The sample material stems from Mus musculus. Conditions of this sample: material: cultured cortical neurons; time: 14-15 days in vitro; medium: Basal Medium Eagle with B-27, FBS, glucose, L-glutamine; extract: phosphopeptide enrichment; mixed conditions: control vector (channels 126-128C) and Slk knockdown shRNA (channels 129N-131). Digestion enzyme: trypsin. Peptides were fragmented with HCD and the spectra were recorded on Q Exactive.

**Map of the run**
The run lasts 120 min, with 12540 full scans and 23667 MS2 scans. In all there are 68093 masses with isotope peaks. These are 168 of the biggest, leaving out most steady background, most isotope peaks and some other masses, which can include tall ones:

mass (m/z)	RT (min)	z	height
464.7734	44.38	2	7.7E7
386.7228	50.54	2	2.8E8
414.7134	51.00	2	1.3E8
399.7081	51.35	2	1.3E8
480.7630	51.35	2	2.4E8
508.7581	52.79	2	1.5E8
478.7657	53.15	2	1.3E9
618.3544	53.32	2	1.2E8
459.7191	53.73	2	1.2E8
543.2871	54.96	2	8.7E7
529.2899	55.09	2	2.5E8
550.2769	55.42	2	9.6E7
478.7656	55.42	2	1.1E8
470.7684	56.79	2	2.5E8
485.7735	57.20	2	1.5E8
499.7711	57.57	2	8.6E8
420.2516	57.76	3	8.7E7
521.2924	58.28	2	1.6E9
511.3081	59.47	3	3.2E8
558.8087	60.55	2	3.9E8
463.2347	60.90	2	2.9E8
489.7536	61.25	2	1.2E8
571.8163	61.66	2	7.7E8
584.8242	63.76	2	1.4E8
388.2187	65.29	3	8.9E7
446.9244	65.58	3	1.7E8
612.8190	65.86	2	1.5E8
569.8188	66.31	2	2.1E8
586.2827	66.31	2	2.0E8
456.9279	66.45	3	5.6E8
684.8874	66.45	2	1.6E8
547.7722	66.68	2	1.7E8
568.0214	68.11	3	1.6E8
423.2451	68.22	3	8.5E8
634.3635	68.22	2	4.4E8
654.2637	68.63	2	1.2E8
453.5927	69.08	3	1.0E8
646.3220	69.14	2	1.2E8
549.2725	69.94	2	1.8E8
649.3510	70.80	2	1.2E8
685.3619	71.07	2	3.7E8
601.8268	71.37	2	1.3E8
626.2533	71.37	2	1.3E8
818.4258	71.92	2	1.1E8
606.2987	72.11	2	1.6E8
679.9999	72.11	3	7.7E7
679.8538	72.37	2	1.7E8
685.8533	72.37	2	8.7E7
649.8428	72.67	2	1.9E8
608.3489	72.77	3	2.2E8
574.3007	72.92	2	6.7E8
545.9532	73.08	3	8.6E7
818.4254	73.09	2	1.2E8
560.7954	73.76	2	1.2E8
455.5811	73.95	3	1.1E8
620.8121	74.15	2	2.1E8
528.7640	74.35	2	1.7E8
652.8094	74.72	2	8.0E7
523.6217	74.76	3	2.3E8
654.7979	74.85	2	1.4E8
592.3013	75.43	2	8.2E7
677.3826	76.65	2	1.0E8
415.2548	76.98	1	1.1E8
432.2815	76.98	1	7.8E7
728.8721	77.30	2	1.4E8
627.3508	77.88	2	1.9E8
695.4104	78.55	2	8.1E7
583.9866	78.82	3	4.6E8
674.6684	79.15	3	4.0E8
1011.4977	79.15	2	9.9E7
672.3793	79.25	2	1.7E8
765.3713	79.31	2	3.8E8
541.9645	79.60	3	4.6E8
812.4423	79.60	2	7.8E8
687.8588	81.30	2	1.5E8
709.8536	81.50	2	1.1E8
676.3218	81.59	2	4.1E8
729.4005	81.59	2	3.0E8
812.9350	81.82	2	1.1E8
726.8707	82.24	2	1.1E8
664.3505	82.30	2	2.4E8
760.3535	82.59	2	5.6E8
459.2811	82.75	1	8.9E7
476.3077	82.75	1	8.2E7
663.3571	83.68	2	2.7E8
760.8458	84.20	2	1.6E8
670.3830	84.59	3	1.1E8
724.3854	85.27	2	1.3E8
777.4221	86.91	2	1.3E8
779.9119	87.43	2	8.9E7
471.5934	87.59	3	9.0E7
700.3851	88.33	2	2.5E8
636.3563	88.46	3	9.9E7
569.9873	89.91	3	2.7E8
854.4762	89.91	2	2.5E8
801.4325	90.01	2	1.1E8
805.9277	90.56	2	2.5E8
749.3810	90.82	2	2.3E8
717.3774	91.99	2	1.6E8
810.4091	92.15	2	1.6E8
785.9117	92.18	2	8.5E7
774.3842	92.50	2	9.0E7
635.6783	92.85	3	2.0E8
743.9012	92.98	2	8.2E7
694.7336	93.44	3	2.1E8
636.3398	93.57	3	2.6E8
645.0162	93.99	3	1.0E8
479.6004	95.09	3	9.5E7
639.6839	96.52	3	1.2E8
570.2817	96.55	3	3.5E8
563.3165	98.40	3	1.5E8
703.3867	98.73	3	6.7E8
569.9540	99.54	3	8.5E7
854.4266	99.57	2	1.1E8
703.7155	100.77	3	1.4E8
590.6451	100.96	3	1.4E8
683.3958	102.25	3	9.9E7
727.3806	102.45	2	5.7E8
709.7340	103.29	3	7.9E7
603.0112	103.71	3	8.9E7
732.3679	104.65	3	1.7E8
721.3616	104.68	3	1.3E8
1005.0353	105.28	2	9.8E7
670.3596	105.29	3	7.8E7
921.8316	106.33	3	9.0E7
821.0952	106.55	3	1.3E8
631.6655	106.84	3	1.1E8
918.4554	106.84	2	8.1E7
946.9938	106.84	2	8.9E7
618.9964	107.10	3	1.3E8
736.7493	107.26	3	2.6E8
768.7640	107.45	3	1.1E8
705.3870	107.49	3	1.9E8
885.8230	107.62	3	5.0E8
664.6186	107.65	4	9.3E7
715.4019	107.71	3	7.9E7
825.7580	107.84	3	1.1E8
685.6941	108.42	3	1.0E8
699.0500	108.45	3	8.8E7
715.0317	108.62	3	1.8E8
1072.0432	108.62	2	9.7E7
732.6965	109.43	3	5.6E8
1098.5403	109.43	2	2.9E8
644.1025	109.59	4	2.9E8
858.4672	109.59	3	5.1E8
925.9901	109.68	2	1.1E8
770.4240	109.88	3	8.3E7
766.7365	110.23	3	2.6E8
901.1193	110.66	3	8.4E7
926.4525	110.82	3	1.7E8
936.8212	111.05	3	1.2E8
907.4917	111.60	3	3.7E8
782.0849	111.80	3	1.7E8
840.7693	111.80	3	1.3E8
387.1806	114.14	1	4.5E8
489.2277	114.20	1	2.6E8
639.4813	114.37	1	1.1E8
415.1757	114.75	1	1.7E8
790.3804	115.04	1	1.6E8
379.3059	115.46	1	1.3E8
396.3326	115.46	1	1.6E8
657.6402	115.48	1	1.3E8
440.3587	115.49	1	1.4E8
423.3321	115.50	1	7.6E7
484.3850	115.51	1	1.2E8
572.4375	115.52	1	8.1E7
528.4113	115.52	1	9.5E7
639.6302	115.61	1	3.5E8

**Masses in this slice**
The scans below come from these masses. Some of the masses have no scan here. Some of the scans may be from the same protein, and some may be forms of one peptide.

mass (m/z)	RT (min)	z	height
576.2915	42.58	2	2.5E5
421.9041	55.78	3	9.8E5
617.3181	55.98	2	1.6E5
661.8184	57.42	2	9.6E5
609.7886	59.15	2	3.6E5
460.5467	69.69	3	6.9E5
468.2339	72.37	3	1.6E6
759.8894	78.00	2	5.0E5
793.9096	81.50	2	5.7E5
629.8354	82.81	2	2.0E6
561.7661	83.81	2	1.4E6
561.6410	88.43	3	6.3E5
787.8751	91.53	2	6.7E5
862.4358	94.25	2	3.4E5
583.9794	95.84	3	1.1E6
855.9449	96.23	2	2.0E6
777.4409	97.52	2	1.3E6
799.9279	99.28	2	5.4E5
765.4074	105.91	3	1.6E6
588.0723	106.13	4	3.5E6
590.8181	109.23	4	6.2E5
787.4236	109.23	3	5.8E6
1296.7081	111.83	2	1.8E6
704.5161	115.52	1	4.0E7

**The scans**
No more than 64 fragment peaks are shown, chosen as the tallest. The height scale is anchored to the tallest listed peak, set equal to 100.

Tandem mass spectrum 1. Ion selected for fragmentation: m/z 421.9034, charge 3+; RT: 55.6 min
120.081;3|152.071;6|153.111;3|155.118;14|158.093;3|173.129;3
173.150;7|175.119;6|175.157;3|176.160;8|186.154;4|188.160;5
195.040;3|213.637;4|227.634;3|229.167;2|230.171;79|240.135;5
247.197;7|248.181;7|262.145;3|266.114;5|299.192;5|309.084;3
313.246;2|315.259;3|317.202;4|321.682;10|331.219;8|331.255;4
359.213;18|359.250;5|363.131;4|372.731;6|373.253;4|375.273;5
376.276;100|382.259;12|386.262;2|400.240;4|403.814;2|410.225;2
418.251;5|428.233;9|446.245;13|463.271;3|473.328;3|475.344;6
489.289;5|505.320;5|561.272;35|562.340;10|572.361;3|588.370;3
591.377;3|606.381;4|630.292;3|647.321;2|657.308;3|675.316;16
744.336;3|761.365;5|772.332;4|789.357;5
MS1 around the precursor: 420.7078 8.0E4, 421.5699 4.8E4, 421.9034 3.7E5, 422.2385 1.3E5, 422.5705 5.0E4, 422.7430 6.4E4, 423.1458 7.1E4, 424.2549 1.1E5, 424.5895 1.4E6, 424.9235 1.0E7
Peptide matches:
1. [TMT6plex]-ESDNNVK[TMT6plex] | 99%
Source protein: Coatomer subunit beta (Copb1, Q9JIF7)
Assigned peaks: 376.276 y1, 475.344 y2, 359.213 b1, 446.245 b2, 561.272 b3, 675.316 b4, 789.357 b5, 359.250 y1-NH3, 572.361 y3-NH3, 428.233 b2-H2O, 657.308 b4-H2O, 772.332 b5-NH3, 331.219 a1, 418.251 a2, 647.321 a4, 761.365 a5, 230.171 cleaved tag

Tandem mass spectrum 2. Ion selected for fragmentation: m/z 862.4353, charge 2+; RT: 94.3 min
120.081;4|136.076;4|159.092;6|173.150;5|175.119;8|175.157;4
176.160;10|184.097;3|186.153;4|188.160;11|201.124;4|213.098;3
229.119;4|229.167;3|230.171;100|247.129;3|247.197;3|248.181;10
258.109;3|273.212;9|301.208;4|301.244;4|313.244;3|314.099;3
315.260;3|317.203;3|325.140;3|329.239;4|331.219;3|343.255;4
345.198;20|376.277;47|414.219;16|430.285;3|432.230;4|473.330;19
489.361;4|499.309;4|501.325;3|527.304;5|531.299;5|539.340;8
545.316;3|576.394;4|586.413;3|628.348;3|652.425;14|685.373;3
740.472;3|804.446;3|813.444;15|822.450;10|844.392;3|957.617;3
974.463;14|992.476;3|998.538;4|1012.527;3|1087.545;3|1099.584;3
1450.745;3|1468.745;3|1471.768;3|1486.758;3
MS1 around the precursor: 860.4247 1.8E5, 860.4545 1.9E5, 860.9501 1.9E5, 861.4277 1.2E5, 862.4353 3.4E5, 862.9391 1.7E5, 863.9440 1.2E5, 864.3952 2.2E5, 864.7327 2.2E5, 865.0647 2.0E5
Peptide matches:
1. [TMT6plex]-DSLT[Phospho]GSSDLYK[TMT6plex] | 55%
2. [TMT6plex]-DS[Phospho]LTGSSDLYK[TMT6plex] | 40%
The peaks do not settle the modification site.
Source protein: Pumilio homolog 1 (Pum1, Q80U78)
Assigned peaks (top candidate): 376.277 y1, 539.340 y2, 652.425 y3, 998.538 y7, 345.198 b1, 432.230 b2, 545.316 b3, 414.219 b2-H2O, 527.304 b3-H2O, 628.348 b4-H3PO4, 685.373 b5-H3PO4, 974.463 b8-H3PO4, 1087.545 b9-H3PO4, 317.203 a1, 813.444 precursor-H3PO4²⁺, 136.076 immonium Y, 230.171 cleaved tag

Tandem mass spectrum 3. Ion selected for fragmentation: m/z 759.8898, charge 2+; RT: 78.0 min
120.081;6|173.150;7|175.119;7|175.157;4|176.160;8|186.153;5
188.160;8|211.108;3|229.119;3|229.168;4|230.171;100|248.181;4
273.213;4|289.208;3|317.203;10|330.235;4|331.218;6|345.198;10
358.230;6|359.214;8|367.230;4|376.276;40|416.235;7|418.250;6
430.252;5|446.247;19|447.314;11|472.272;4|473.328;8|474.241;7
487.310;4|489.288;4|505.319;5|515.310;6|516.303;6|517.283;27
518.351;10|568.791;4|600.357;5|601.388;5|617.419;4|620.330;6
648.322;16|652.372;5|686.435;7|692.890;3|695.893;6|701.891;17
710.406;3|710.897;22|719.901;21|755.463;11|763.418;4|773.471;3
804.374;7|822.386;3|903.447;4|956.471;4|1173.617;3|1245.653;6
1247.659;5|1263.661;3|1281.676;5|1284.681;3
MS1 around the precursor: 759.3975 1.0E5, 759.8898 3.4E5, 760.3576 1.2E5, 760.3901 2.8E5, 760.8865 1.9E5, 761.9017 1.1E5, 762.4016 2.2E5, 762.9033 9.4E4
Peptide matches:
1. [TMT6plex]-SEAMSS[Phospho]VAAK[TMT6plex] | 85%
2. [TMT6plex]-SEAMS[Phospho]SVAAK[TMT6plex] | 15%
The peaks do not settle the modification site.
Source protein: NMDA receptor synaptonuclear signaling and neuronal migration factor (Nsmf, Q99NF2)
Assigned peaks (top candidate): 376.276 y1, 447.314 y2, 518.351 y3, 617.419 y4, 317.203 b1, 446.247 b2, 517.283 b3, 648.322 b4, 686.435 y5-H3PO4, 773.471 y6-H3PO4, 804.374 b6-H3PO4, 903.447 b7-H3PO4, 289.208 a1, 418.250 a2, 489.288 a3, 620.330 a4, 710.897 precursor-H3PO4²⁺, 230.171 cleaved tag

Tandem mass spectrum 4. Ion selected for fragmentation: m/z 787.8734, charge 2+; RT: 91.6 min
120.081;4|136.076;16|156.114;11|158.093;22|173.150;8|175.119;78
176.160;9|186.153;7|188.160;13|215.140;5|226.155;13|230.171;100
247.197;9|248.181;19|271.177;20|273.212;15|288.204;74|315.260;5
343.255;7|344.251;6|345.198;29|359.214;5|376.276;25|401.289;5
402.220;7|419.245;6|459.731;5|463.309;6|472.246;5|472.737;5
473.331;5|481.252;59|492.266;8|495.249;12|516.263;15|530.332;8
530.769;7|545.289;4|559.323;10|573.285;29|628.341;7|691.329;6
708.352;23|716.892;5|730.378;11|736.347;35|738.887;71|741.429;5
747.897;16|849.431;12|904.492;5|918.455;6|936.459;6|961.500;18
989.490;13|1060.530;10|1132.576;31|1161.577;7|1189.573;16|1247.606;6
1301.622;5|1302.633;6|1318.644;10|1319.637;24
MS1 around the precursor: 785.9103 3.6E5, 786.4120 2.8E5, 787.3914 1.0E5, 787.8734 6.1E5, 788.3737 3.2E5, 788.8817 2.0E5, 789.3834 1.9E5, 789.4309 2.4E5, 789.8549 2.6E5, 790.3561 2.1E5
Peptide matches:
1. [TMT6plex]-DGNGYIS[Phospho]AAELR | 99%
Source protein: Calmodulin-1 (Calm1, P0DP26)
Assigned peaks: 175.119 y1, 288.204 y2, 559.323 y5, 345.198 b1, 402.220 b2, 516.263 b3, 573.285 b4, 736.347 b5, 849.431 b6, 158.093 y1-NH3, 271.177 y2-NH3, 628.341 y6-H3PO4, 741.429 y7-H3PO4, 904.492 y8-H3PO4, 1132.576 y11-H3PO4, 918.455 b7-H3PO4, 989.490 b8-H3PO4, 1060.530 b9-H3PO4, 1189.573 b10-H3PO4, 545.289 a4, 708.352 a5, 738.887 precursor-H3PO4²⁺, 136.076 immonium Y, 230.171 cleaved tag

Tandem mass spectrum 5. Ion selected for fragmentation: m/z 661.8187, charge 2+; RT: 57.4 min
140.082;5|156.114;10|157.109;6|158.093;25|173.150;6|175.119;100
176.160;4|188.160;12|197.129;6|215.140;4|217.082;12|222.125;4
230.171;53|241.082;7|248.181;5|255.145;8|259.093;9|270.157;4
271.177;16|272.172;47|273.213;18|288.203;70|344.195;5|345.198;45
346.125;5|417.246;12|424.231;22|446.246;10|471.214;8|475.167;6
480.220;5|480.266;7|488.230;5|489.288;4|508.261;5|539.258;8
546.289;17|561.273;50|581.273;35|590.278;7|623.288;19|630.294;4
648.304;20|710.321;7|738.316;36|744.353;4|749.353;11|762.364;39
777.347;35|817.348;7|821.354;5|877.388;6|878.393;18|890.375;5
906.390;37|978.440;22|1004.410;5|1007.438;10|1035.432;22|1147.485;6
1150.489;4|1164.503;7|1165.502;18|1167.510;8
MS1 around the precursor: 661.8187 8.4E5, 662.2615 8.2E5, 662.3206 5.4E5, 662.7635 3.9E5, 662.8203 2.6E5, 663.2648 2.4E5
Peptide matches:
1. [TMT6plex]-DTDSEEEIR | 99%
Source protein: Calmodulin-1 (Calm1, P0DP26) (or a close relative)
Assigned peaks: 175.119 y1, 288.203 y2, 417.246 y3, 546.289 y4, 762.364 y6, 877.388 y7, 978.440 y8, 345.198 b1, 446.246 b2, 561.273 b3, 648.304 b4, 777.347 b5, 906.390 b6, 1035.432 b7, 157.109 y1-H2O, 158.093 y1-NH3, 271.177 y2-NH3, 744.353 y6-H2O, 630.294 b4-H2O, 749.353 a5, 878.393 a6, 1007.438 a7, 217.082 internal TD, 241.082 internal EE-H2O, 259.093 internal EE, 346.125 internal SEE, 475.167 internal SEEE, 230.171 cleaved tag

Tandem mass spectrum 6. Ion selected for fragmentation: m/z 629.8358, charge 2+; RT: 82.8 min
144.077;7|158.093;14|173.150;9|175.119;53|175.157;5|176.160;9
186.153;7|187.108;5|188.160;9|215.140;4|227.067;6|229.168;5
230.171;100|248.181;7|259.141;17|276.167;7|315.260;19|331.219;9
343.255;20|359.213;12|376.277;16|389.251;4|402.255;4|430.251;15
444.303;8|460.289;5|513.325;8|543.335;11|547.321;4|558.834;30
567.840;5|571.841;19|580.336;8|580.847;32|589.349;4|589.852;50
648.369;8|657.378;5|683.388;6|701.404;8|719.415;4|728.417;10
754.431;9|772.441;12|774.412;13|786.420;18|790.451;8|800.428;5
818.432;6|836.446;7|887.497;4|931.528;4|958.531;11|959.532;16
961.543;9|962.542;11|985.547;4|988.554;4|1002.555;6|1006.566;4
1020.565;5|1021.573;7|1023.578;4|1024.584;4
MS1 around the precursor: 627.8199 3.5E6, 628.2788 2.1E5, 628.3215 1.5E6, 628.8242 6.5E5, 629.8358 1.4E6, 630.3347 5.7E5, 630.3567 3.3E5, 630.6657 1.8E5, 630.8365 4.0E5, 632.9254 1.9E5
Peptide matches:
1. [TMT6plex]-LTS[Phospho]TSAITR | 95%
Source protein: Phosphofurin acidic cluster sorting protein 1 (Pacs1, Q8K212)
Assigned peaks: 175.119 y1, 276.167 y2, 389.251 y3, 460.289 y4, 547.321 y5, 648.369 y6, 343.255 b1, 444.303 b2, 158.093 y1-NH3, 259.141 y2-NH3, 818.432 y8-H3PO4, 513.325 b3-H3PO4, 701.404 b5-H3PO4, 772.441 b6-H3PO4, 315.260 a1, 580.847 precursor-H3PO4²⁺, 230.171 cleaved tag

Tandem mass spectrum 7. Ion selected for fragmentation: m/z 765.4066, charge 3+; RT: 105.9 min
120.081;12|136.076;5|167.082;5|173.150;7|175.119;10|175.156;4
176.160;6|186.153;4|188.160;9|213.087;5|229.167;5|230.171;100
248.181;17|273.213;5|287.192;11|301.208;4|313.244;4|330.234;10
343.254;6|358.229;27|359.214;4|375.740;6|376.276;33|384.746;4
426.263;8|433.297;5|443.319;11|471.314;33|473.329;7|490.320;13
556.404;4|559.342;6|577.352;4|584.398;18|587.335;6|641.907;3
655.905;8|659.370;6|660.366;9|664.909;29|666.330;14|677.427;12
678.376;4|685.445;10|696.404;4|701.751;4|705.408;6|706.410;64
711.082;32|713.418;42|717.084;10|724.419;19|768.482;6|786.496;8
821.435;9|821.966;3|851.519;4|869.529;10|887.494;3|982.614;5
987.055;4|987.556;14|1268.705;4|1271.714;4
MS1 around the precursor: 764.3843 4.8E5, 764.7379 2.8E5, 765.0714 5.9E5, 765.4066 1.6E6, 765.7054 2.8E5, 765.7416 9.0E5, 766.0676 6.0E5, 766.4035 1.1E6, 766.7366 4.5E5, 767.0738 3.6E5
Peptide matches:
1. [TMT6plex]-GAILTTM[Oxidation]LAT[Phospho]RN[Deamidated]FSGGK[TMT6plex] picked at isotope +1 | 85%
Source protein: Calcium/calmodulin-dependent protein kinase type II subunit alpha (Camk2a, P11798)
Assigned peaks: 376.276 y1, 433.297 y2, 490.320 y3, 577.352 y4, 724.419 y5, 287.192 b1, 358.229 b2, 471.314 b3, 584.398 b4, 685.445 b5, 786.496 b6, 559.342 y4-H2O, 706.410 y5-H2O, 821.435 y6-H2O, 768.482 b6-H2O, 869.529 b7-CH4SO, 982.614 b8-CH4SO, 330.234 a2, 443.319 a3, 556.404 a4, 120.081 immonium F, 230.171 cleaved tag

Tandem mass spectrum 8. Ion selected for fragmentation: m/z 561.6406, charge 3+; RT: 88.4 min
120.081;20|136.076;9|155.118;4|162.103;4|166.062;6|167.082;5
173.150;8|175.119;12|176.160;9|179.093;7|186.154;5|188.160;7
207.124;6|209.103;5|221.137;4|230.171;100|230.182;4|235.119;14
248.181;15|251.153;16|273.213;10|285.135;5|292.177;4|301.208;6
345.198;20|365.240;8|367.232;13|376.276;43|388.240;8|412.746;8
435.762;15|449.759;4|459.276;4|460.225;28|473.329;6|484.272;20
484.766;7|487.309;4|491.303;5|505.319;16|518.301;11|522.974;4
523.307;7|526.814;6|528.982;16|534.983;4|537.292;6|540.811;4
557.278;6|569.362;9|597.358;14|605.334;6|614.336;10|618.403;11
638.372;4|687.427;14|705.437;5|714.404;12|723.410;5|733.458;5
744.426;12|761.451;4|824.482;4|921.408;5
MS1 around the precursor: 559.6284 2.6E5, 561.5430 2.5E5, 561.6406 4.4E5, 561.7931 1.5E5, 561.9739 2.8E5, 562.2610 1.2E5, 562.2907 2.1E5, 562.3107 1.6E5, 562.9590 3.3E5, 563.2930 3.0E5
Peptide matches:
1. [TMT6plex]-DRLFHS[Phospho]LEK[TMT6plex] | 99%
Source protein: Protein Hook homolog 3 (Hook3, Q8BUK6)
Assigned peaks: 376.276 y1, 505.319 y2, 618.403 y3, 345.198 b1, 251.153 b2²⁺, 761.451 b4, 449.759 b5²⁺, 487.309 y2-H2O, 687.427 y4-H3PO4, 824.482 y5-H3PO4, 412.746 y5-H3PO4²⁺, 484.272 b2-NH3, 597.358 b3-NH3, 744.426 b4-NH3, 540.811 b7-H3PO4²⁺, 605.334 b8-H3PO4²⁺, 733.458 a4, 528.982 precursor-H3PO4³⁺, 120.081 immonium F, 230.171 cleaved tag

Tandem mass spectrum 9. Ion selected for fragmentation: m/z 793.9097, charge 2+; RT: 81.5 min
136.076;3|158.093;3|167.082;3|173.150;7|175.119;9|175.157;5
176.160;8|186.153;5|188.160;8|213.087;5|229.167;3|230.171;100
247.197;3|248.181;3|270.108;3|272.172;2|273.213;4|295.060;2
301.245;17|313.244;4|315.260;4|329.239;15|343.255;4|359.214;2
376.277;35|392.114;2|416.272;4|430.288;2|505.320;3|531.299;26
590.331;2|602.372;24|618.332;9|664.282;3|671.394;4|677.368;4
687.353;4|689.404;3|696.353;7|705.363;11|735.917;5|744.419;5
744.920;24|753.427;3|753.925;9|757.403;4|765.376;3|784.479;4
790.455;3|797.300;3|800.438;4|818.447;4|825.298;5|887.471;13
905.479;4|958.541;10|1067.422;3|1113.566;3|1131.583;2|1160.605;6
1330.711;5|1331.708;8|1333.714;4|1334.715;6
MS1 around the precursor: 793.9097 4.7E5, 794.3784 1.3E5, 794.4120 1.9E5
Peptide matches:
1. [TMT6plex]-VSDSSLS[Phospho]PEK[TMT6plex] | 99%
Source protein: Telomere-associated protein RIF1 (Rif1, Q6PR54)
Assigned peaks: 376.277 y1, 505.320 y2, 602.372 y3, 329.239 b1, 416.272 b2, 531.299 b3, 618.332 b4, 705.363 b5, 818.447 b6, 671.394 y4-H3PO4, 784.479 y5-H3PO4, 958.541 y7-H3PO4, 1160.605 y9-H3PO4, 687.353 b5-H2O, 800.438 b6-H2O, 887.471 b7-H3PO4, 1113.566 b9-H3PO4, 301.245 a1, 677.368 a5, 790.455 a6, 744.920 precursor-H3PO4²⁺, 230.171 cleaved tag

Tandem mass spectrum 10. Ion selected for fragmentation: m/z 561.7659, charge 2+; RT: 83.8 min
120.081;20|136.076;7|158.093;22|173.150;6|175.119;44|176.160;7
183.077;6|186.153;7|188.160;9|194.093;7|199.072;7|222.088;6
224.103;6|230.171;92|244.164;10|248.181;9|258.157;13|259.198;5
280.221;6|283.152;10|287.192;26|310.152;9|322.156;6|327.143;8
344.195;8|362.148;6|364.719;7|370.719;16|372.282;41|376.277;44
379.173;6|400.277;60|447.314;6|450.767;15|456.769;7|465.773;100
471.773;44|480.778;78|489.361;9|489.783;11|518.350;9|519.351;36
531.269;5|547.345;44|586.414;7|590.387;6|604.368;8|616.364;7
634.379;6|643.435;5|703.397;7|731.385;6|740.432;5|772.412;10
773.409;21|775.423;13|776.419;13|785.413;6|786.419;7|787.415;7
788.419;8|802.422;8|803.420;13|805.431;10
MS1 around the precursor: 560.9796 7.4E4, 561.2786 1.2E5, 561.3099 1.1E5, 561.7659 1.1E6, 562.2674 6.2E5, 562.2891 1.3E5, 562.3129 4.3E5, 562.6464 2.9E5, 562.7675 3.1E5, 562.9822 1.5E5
Peptide matches:
1. [TMT6plex]-GIFSS[Phospho]M[Oxidation]R | 80%
2. [TMT6plex]-GIFS[Phospho]SM[Oxidation]R | 5%
The peaks do not settle the modification site.
Source protein: APC membrane recruitment protein 2 (Amer2, Q8CCJ4)
Assigned peaks (top candidate): 175.119 y1, 322.156 y2, 287.192 b1, 400.277 b2, 547.345 b3, 634.379 b4, 158.093 y1-NH3, 258.157 y2-CH4SO, 616.364 b4-H2O, 703.397 b5-H3PO4, 259.198 a1, 372.282 a2, 519.351 a3, 120.081 immonium F, 230.171 cleaved tag

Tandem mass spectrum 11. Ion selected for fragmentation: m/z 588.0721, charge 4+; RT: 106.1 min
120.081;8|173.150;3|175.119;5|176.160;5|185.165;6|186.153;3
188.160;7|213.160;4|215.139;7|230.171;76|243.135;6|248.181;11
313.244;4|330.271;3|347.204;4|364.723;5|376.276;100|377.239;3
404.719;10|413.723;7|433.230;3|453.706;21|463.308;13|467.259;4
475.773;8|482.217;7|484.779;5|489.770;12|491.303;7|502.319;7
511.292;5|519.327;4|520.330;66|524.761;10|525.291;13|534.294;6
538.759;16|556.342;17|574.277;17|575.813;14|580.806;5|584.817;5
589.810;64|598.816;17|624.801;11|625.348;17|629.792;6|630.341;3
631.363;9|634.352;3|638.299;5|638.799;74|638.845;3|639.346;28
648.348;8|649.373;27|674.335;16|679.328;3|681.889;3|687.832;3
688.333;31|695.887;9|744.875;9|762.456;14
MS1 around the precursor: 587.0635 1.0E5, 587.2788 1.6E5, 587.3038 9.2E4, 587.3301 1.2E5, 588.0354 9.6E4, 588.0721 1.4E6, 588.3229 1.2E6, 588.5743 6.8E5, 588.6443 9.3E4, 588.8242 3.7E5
Peptide matches:
1. [TMT6plex]-S[Phospho]RTHDGLAEVLVLEGSK[TMT6plex] | 65%
2. [TMT6plex]-SRT[Phospho]HDGLAEVLVLEGSK[TMT6plex] | 30%
The peaks do not settle the modification site.
Source protein: APC membrane recruitment protein 2 (Amer2, Q8CCJ4)
Assigned peaks (top candidate): 376.276 y1, 463.308 y2, 520.330 y3, 649.373 y4, 762.456 y5, 453.706 b5²⁺, 482.217 b6²⁺, 538.759 b7²⁺, 574.277 b8²⁺, 638.799 b9²⁺, 688.333 b10²⁺, 744.875 b11²⁺, 502.319 y3-H2O, 631.363 y4-H2O, 556.342 b3-H3PO4, 347.204 b4-H3PO4²⁺, 404.719 b5-H3PO4²⁺, 433.230 b6-H3PO4²⁺, 489.770 b7-H3PO4²⁺, 525.291 b8-H3PO4²⁺, 589.810 b9-H3PO4²⁺, 629.792 b9-H2O²⁺, 639.346 b10-H3PO4²⁺, 679.328 b10-H2O²⁺, 695.887 b11-H3PO4²⁺, 185.165 internal VL-CO, 213.160 internal VL, 215.139 internal LE-CO, 243.135 internal LE, 230.171 cleaved tag

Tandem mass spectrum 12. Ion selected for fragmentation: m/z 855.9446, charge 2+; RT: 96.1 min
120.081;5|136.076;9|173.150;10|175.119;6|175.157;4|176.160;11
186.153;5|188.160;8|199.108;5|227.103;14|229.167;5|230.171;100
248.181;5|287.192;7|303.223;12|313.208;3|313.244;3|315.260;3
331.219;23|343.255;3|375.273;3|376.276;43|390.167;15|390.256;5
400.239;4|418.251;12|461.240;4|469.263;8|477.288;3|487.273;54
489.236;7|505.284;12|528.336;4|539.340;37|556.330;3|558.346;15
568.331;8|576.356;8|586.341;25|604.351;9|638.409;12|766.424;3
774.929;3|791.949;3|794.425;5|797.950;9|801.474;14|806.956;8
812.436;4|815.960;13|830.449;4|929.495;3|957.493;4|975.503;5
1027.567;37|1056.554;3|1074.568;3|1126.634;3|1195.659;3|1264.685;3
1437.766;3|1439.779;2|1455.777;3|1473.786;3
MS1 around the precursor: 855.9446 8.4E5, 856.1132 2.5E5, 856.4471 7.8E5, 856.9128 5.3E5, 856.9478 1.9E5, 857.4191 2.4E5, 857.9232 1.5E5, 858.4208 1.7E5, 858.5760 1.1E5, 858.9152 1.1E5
Peptide matches:
1. [TMT6plex]-TSS[Phospho]VPEYVYK[TMT6plex] | 98%
Source protein: Plakophilin-2 (Pkp2, Q9CQ73)
Assigned peaks: 376.276 y1, 539.340 y2, 638.409 y3, 801.474 y4, 1027.567 y6, 1126.634 y7, 331.219 b1, 418.251 b2, 505.284 y6-H2O²⁺, 1195.659 y8-H3PO4, 400.239 b2-H2O, 487.273 b3-H3PO4, 586.341 b4-H3PO4, 812.436 b6-H3PO4, 975.503 b7-H3PO4, 1074.568 b8-H3PO4, 303.223 a1, 390.256 a2, 806.956 precursor-H3PO4²⁺, 199.108 internal PE-CO, 227.103 internal PE, 390.167 internal PEY, 489.236 internal VPEY, 136.076 immonium Y, 230.171 cleaved tag

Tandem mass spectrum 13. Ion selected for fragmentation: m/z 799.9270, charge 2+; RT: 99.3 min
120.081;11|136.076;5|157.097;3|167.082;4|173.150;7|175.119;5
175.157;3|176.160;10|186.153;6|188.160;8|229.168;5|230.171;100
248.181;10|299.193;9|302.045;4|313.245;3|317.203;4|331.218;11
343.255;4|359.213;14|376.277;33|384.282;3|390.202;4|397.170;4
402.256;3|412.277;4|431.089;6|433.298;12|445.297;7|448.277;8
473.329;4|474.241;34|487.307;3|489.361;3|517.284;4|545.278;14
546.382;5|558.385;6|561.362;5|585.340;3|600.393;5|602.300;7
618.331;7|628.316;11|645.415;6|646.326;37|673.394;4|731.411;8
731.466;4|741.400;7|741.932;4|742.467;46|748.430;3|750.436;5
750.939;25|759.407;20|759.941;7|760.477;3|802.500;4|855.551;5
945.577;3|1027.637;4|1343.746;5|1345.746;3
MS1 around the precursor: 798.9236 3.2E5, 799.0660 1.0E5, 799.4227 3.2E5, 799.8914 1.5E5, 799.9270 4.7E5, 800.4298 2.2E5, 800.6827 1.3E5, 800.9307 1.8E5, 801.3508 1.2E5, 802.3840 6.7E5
Peptide matches:
1. [TMT6plex]-EDATLPSLS[Phospho]K[TMT6plex] | 90%
2. [TMT6plex]-EDATLPS[Phospho]LSK[TMT6plex] | 5%
The peaks do not settle the modification site.
Source protein: Rho GTPase-activating protein 35 (Arhgap35, Q91YM2)
Assigned peaks (top candidate): 376.277 y1, 359.213 b1, 474.241 b2, 545.278 b3, 646.326 b4, 759.407 b5, 445.297 y2-H3PO4, 558.385 y3-H3PO4, 645.415 y4-H3PO4, 742.467 y5-H3PO4, 855.551 y6-H3PO4, 1027.637 y8-H3PO4, 628.316 b4-H2O, 741.400 b5-H2O, 331.218 a1, 517.284 a3, 618.331 a4, 731.411 a5, 750.939 precursor-H3PO4²⁺, 230.171 cleaved tag

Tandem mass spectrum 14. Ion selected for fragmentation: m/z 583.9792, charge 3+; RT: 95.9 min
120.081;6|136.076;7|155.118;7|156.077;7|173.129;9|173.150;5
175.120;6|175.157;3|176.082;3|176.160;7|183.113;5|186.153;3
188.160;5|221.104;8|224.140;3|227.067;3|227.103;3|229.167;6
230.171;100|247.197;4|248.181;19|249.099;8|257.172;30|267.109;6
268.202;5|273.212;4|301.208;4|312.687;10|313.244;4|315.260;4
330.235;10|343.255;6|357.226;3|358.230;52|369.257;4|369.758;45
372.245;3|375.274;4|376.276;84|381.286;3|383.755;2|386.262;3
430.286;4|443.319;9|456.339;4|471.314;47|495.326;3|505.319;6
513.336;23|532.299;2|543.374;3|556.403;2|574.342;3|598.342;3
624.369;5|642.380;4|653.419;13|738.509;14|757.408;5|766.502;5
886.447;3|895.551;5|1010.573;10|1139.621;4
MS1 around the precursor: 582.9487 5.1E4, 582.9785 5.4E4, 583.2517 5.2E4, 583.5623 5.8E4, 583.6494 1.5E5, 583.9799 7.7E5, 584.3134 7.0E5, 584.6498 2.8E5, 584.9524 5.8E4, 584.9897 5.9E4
Peptide matches:
1. [TMT6plex]-QLIS[Phospho]LEDEHK[TMT6plex] | 99%
Source protein: Islet cell autoantigen 1 (Ica1, P97411)
Assigned peaks: 376.276 y1, 513.336 y2, 257.172 y2²⁺, 642.380 y3, 757.408 y4, 886.447 y5, 358.230 b1, 471.314 b2, 495.326 y2-H2O, 624.369 y3-H2O, 312.687 y3-H2O²⁺, 653.419 b4-H3PO4, 766.502 b5-H3PO4, 895.551 b6-H3PO4, 1010.573 b7-H3PO4, 1139.621 b8-H3PO4, 330.235 a1, 443.319 a2, 556.403 a3, 249.099 internal EH-H2O, 267.109 internal EH, 230.171 cleaved tag

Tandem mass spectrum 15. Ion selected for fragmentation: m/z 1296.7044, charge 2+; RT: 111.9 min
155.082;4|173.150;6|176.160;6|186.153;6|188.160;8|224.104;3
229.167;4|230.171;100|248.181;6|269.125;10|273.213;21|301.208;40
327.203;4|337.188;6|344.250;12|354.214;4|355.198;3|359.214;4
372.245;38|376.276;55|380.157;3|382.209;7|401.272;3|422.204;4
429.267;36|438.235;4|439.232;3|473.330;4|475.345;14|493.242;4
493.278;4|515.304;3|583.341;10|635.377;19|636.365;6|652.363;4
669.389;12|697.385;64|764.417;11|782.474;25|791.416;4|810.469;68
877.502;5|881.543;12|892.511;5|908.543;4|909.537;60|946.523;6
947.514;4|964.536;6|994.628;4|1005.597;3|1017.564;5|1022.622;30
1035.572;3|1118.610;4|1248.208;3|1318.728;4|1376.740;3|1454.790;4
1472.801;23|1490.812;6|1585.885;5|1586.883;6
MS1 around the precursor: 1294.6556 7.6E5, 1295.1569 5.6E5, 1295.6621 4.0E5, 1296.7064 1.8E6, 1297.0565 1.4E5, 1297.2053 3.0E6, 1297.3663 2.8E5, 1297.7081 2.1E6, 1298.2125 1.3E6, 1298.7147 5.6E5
Peptide matches:
1. [TMT6plex]-AAGPGNLVLPGSLT[Phospho]ASLEC[Carbamidomethyl]VK[TMT6plex] | 80%
2. [TMT6plex]-AAGPGNLVLPGS[Phospho]LTASLEC[Carbamidomethyl]VK[TMT6plex] | 15%
The peaks do not settle the modification site.
Source protein: APC membrane recruitment protein 2 (Amer2, Q8CCJ4)
Assigned peaks (top candidate): 376.276 y1, 475.345 y2, 635.377 y3, 764.417 y4, 877.502 y5, 964.536 y6, 1035.572 y7, 301.208 b1, 372.245 b2, 429.267 b3, 583.341 b5, 697.385 b6, 810.469 b7, 909.537 b8, 1022.622 b9, 946.523 y6-H2O, 947.514 y6-NH3, 1017.564 y7-H2O, 1118.610 y8-H3PO4, 1318.728 y10-H3PO4, 1472.801 y12-H3PO4, 1585.885 y13-H3PO4, 892.511 b8-NH3, 1005.597 b9-NH3, 273.213 a1, 344.250 a2, 401.272 a3, 669.389 a6, 782.474 a7, 881.543 a8, 994.628 a9, 155.082 internal GP, 269.125 internal PGN, 327.203 internal NLV, 355.198 internal LPGS, 382.209 internal PGNL, 230.171 cleaved tag, 1586.883 y13-H3PO4 13C

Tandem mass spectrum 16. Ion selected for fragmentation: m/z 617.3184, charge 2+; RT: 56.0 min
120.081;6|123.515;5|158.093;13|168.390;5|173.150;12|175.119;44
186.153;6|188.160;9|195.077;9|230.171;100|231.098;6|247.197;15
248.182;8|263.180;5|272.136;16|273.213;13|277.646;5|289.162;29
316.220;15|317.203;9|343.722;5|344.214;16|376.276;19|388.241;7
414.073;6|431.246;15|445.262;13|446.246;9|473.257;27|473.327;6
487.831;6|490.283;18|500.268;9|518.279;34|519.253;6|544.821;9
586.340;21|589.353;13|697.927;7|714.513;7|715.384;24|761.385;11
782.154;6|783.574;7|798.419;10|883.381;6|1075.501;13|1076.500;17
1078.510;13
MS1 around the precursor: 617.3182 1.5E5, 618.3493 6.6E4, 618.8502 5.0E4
Peptide matches:
1. [TMT6plex]-NELETENR | 85%
Source protein: Protein Hook homolog 3 (Hook3, Q8BUK6)
Assigned peaks: 175.119 y1, 289.162 y2, 519.253 y4, 761.385 y6, 344.214 b1, 473.257 b2, 586.340 b3, 715.384 b4, 158.093 y1-NH3, 272.136 y2-NH3, 798.419 b5-H2O, 316.220 a1, 445.262 a2, 230.171 cleaved tag

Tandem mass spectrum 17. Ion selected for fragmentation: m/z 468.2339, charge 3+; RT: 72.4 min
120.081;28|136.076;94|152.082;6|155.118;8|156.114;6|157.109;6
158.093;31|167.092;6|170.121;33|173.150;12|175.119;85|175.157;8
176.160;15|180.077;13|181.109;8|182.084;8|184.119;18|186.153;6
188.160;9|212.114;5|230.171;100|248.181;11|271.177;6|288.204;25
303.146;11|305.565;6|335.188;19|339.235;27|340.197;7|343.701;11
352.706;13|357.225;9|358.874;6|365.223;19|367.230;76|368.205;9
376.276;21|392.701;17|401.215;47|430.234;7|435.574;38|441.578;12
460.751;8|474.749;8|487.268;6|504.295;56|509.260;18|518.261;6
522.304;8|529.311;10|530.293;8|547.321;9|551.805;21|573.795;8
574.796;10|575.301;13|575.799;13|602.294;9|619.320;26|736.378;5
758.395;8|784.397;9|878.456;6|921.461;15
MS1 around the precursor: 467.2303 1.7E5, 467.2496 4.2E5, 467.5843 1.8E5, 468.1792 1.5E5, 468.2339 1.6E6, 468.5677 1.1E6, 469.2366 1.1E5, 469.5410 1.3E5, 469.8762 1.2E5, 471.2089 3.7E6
Peptide matches:
1. [TMT6plex]-HYRDFS[Phospho]LR | 99%
Source protein: Kalirin (Kalrn, A2CG49)
Assigned peaks: 175.119 y1, 288.204 y2, 367.230 b1, 184.119 b1²⁺, 530.293 b2, 343.701 b3²⁺, 401.215 b4²⁺, 474.749 b5²⁺, 157.109 y1-H2O, 158.093 y1-NH3, 271.177 y2-NH3, 357.225 y3-H3PO4, 504.295 y4-H3PO4, 619.320 y5-H3PO4, 335.188 b3-NH3²⁺, 784.397 b4-NH3, 392.701 b4-NH3²⁺, 509.260 b6-H3PO4²⁺, 339.235 a1, 435.574 precursor-H3PO4³⁺, 120.081 immonium F, 136.076 immonium Y, 230.171 cleaved tag

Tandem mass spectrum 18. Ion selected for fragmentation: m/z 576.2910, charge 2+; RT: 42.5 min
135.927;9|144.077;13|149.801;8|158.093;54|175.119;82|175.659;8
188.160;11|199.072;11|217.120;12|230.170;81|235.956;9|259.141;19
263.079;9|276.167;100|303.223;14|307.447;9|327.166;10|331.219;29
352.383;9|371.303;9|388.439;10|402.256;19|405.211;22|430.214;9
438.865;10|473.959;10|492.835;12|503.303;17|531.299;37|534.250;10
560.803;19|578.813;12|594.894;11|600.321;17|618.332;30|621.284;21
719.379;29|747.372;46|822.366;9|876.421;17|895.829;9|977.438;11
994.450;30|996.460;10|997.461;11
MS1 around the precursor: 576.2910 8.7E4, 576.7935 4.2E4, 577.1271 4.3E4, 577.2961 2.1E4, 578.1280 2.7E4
Peptide matches:
1. [TMT6plex]-TAQ[Deamidated]SEETR | 99%
Source protein: Calcium/calmodulin-dependent protein kinase type II subunit alpha (Camk2a, P11798)
Assigned peaks: 175.119 y1, 276.167 y2, 405.211 y3, 534.250 y4, 621.284 y5, 331.219 b1, 402.256 b2, 531.299 b3, 618.332 b4, 747.372 b5, 876.421 b6, 158.093 y1-NH3, 259.141 y2-NH3, 600.321 b4-H2O, 303.223 a1, 503.303 a3, 719.379 a5, 230.170 cleaved tag

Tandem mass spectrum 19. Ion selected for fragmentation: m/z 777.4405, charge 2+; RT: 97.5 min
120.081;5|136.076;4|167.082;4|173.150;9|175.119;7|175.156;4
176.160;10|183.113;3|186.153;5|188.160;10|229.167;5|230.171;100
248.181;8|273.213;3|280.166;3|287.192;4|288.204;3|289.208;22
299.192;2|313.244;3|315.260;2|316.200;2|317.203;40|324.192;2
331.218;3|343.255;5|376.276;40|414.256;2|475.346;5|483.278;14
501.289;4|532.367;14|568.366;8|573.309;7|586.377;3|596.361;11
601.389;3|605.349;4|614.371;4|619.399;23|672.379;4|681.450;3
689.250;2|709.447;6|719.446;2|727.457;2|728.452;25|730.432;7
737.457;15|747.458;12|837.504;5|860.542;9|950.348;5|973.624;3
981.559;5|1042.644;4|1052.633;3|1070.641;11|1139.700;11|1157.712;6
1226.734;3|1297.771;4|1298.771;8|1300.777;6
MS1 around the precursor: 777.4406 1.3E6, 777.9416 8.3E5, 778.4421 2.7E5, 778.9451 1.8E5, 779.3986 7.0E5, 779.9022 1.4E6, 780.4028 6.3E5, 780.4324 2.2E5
Peptide matches:
1. [TMT6plex]-SPS[Phospho]LLQSGVK[TMT6plex] | 98%
Source protein: Myb-binding protein 1A (Mybbp1a, Q7TPV4)
Assigned peaks: 376.276 y1, 475.346 y2, 532.367 y3, 619.399 y4, 747.458 y5, 860.542 y6, 973.624 y7, 317.203 b1, 414.256 b2, 601.389 y4-H2O, 730.432 y5-NH3, 1042.644 y8-H3PO4, 1139.700 y9-H3PO4, 483.278 b3-H3PO4, 596.361 b4-H3PO4, 709.447 b5-H3PO4, 837.504 b6-H3PO4, 981.559 b8-H3PO4, 289.208 a1, 728.452 precursor-H3PO4²⁺, 230.171 cleaved tag

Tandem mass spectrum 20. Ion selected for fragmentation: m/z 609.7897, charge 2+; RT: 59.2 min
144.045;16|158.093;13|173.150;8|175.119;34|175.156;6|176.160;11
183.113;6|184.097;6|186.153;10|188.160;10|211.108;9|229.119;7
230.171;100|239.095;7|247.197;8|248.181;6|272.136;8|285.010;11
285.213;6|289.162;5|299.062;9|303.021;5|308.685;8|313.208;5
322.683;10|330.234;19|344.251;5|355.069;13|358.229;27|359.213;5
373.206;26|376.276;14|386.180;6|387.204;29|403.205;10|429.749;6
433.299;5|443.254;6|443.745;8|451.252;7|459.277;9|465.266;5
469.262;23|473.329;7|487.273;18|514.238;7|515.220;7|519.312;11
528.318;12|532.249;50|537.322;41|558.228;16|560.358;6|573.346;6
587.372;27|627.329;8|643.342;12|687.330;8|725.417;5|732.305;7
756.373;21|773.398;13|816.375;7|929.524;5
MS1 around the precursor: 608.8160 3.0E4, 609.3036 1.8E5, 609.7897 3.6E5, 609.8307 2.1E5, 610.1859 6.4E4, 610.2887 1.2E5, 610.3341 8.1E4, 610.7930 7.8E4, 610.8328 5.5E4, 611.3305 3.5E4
Peptide matches:
1. [TMT6plex]-Y[Phospho]ITENNR | 55%
Source protein: Engulfment and cell motility protein 3 (Elmo3, Q8BYZ7), if the peptide is right
Assigned peaks: 175.119 y1, 289.162 y2, 403.205 y3, 532.249 y4, 687.330 b3, 816.375 b4, 158.093 y1-NH3, 272.136 y2-NH3, 386.180 y3-NH3, 514.238 y4-H2O, 515.220 y4-NH3, 230.171 cleaved tag

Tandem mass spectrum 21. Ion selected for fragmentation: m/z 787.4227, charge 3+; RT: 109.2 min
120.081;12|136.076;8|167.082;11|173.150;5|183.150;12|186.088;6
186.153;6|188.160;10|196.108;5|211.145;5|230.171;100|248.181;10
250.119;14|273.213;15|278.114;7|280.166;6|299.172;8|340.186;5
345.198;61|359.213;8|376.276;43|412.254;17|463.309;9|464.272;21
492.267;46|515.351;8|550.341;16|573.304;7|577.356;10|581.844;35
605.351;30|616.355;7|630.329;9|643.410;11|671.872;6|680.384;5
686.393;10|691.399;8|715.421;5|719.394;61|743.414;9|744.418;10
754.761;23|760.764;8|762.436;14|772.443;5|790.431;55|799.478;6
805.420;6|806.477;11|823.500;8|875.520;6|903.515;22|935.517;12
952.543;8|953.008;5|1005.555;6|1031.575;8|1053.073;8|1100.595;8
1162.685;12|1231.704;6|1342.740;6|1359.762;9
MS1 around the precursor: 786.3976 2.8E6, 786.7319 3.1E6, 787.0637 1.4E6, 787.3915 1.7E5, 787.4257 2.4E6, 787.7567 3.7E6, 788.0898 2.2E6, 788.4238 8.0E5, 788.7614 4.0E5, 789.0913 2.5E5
Peptide matches:
1. [TMT6plex]-DFLNALQS[Phospho]PIEYQRK[TMT6plex] | 99%
Source protein: Kalirin (Kalrn, A2CG49)
Assigned peaks: 376.276 y1, 823.500 y4, 412.254 y4²⁺, 952.543 y5, 1162.685 y7, 581.844 y7²⁺, 345.198 b1, 492.267 b2, 605.351 b3, 719.394 b4, 790.431 b5, 903.515 b6, 1031.575 b7, 515.351 y2-NH3, 643.410 y3-NH3, 806.477 y4-NH3, 935.517 y5-NH3, 1231.704 y8-H3PO4, 616.355 y8-H3PO4²⁺, 1359.762 y9-H3PO4, 680.384 y9-H3PO4²⁺, 772.443 y11-H3PO4²⁺, 1100.595 b8-H3PO4, 464.272 a2, 577.356 a3, 691.399 a4, 762.436 a5, 875.520 a6, 754.761 precursor-H3PO4³⁺, 183.150 internal PI-CO, 186.088 internal NA, 211.145 internal PI, 299.172 internal LNA, 340.186 internal PIE, 120.081 immonium F, 136.076 immonium Y, 230.171 cleaved tag

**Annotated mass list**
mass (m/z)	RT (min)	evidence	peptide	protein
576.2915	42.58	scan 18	[TMT6plex]-TAQ[Deamidated]SEETR	Camk2a
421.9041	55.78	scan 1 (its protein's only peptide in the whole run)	[TMT6plex]-ESDNNVK[TMT6plex]	Copb1 (rests on one peptide)
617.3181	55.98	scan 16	[TMT6plex]-NELETENR	Hook3
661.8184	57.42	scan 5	[TMT6plex]-DTDSEEEIR	Calm1 (or a close relative)
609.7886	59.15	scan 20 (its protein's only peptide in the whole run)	[TMT6plex]-Y[Phospho]ITENNR (uncertain)	Elmo3, if the peptide is right (rests on one peptide)
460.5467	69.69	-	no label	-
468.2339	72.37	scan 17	[TMT6plex]-HYRDFS[Phospho]LR	Kalrn
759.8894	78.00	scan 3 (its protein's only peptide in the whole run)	[TMT6plex]-SEAMSS[Phospho]VAAK[TMT6plex] (site uncertain)	Nsmf (rests on one peptide)
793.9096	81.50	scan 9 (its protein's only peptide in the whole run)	[TMT6plex]-VSDSSLS[Phospho]PEK[TMT6plex]	Rif1 (rests on one peptide)
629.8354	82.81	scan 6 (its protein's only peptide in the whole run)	[TMT6plex]-LTS[Phospho]TSAITR	Pacs1 (rests on one peptide)
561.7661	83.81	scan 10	[TMT6plex]-GIFSS[Phospho]M[Oxidation]R (site uncertain)	Amer2
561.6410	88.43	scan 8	[TMT6plex]-DRLFHS[Phospho]LEK[TMT6plex]	Hook3
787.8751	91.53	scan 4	[TMT6plex]-DGNGYIS[Phospho]AAELR	Calm1
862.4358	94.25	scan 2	[TMT6plex]-DSLT[Phospho]GSSDLYK[TMT6plex] (site uncertain)	Pum1
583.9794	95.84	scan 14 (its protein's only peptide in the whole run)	[TMT6plex]-QLIS[Phospho]LEDEHK[TMT6plex]	Ica1 (rests on one peptide)
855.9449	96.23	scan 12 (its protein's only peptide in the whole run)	[TMT6plex]-TSS[Phospho]VPEYVYK[TMT6plex]	Pkp2 (rests on one peptide)
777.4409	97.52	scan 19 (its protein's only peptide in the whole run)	[TMT6plex]-SPS[Phospho]LLQSGVK[TMT6plex]	Mybbp1a (rests on one peptide)
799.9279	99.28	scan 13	[TMT6plex]-EDATLPSLS[Phospho]K[TMT6plex] (site uncertain)	Arhgap35
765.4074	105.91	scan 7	[TMT6plex]-GAILTTM[Oxidation]LAT[Phospho]RN[Deamidated]FSGGK[TMT6plex] picked at isotope +1	Camk2a
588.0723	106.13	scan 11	[TMT6plex]-S[Phospho]RTHDGLAEVLVLEGSK[TMT6plex] (site uncertain)	Amer2
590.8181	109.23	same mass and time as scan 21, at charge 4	[TMT6plex]-DFLNALQS[Phospho]PIEYQRK[TMT6plex]	Kalrn
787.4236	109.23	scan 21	[TMT6plex]-DFLNALQS[Phospho]PIEYQRK[TMT6plex]	Kalrn
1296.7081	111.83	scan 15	[TMT6plex]-AAGPGNLVLPGSLT[Phospho]ASLEC[Carbamidomethyl]VK[TMT6plex] (site uncertain)	Amer2
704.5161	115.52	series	probably a PEG-type polymer or detergent, one of a series with steps of C2H4O	-

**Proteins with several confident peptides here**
- Scans 4 and 5: 2 peptides of Calmodulin-1 (Calm1, P0DP26). These scans cover residues 79-87 and 96-107 of its 149 residues. 1 of the peptides could also come from a close relative.
- Scans 7 and 18: 2 peptides of Calcium/calmodulin-dependent protein kinase type II subunit alpha (Camk2a, P11798). These scans cover residues 301-317 and 446-453 of its 478 residues.
- Scans 8 and 16: 2 peptides of Protein Hook homolog 3 (Hook3, Q8BUK6). These scans cover residues 504-511 and 641-649 of its 718 residues.
- Scans 10, 11 and 15: 3 peptides of APC membrane recruitment protein 2 (Amer2, Q8CCJ4). These scans cover residues 98-114, 188-194 and 212-232 of its 672 residues.
- Scans 17 and 21: 2 peptides of Kalirin (Kalrn, A2CG49). These scans cover residues 1192-1199 and 2201-2215 of its 2964 residues.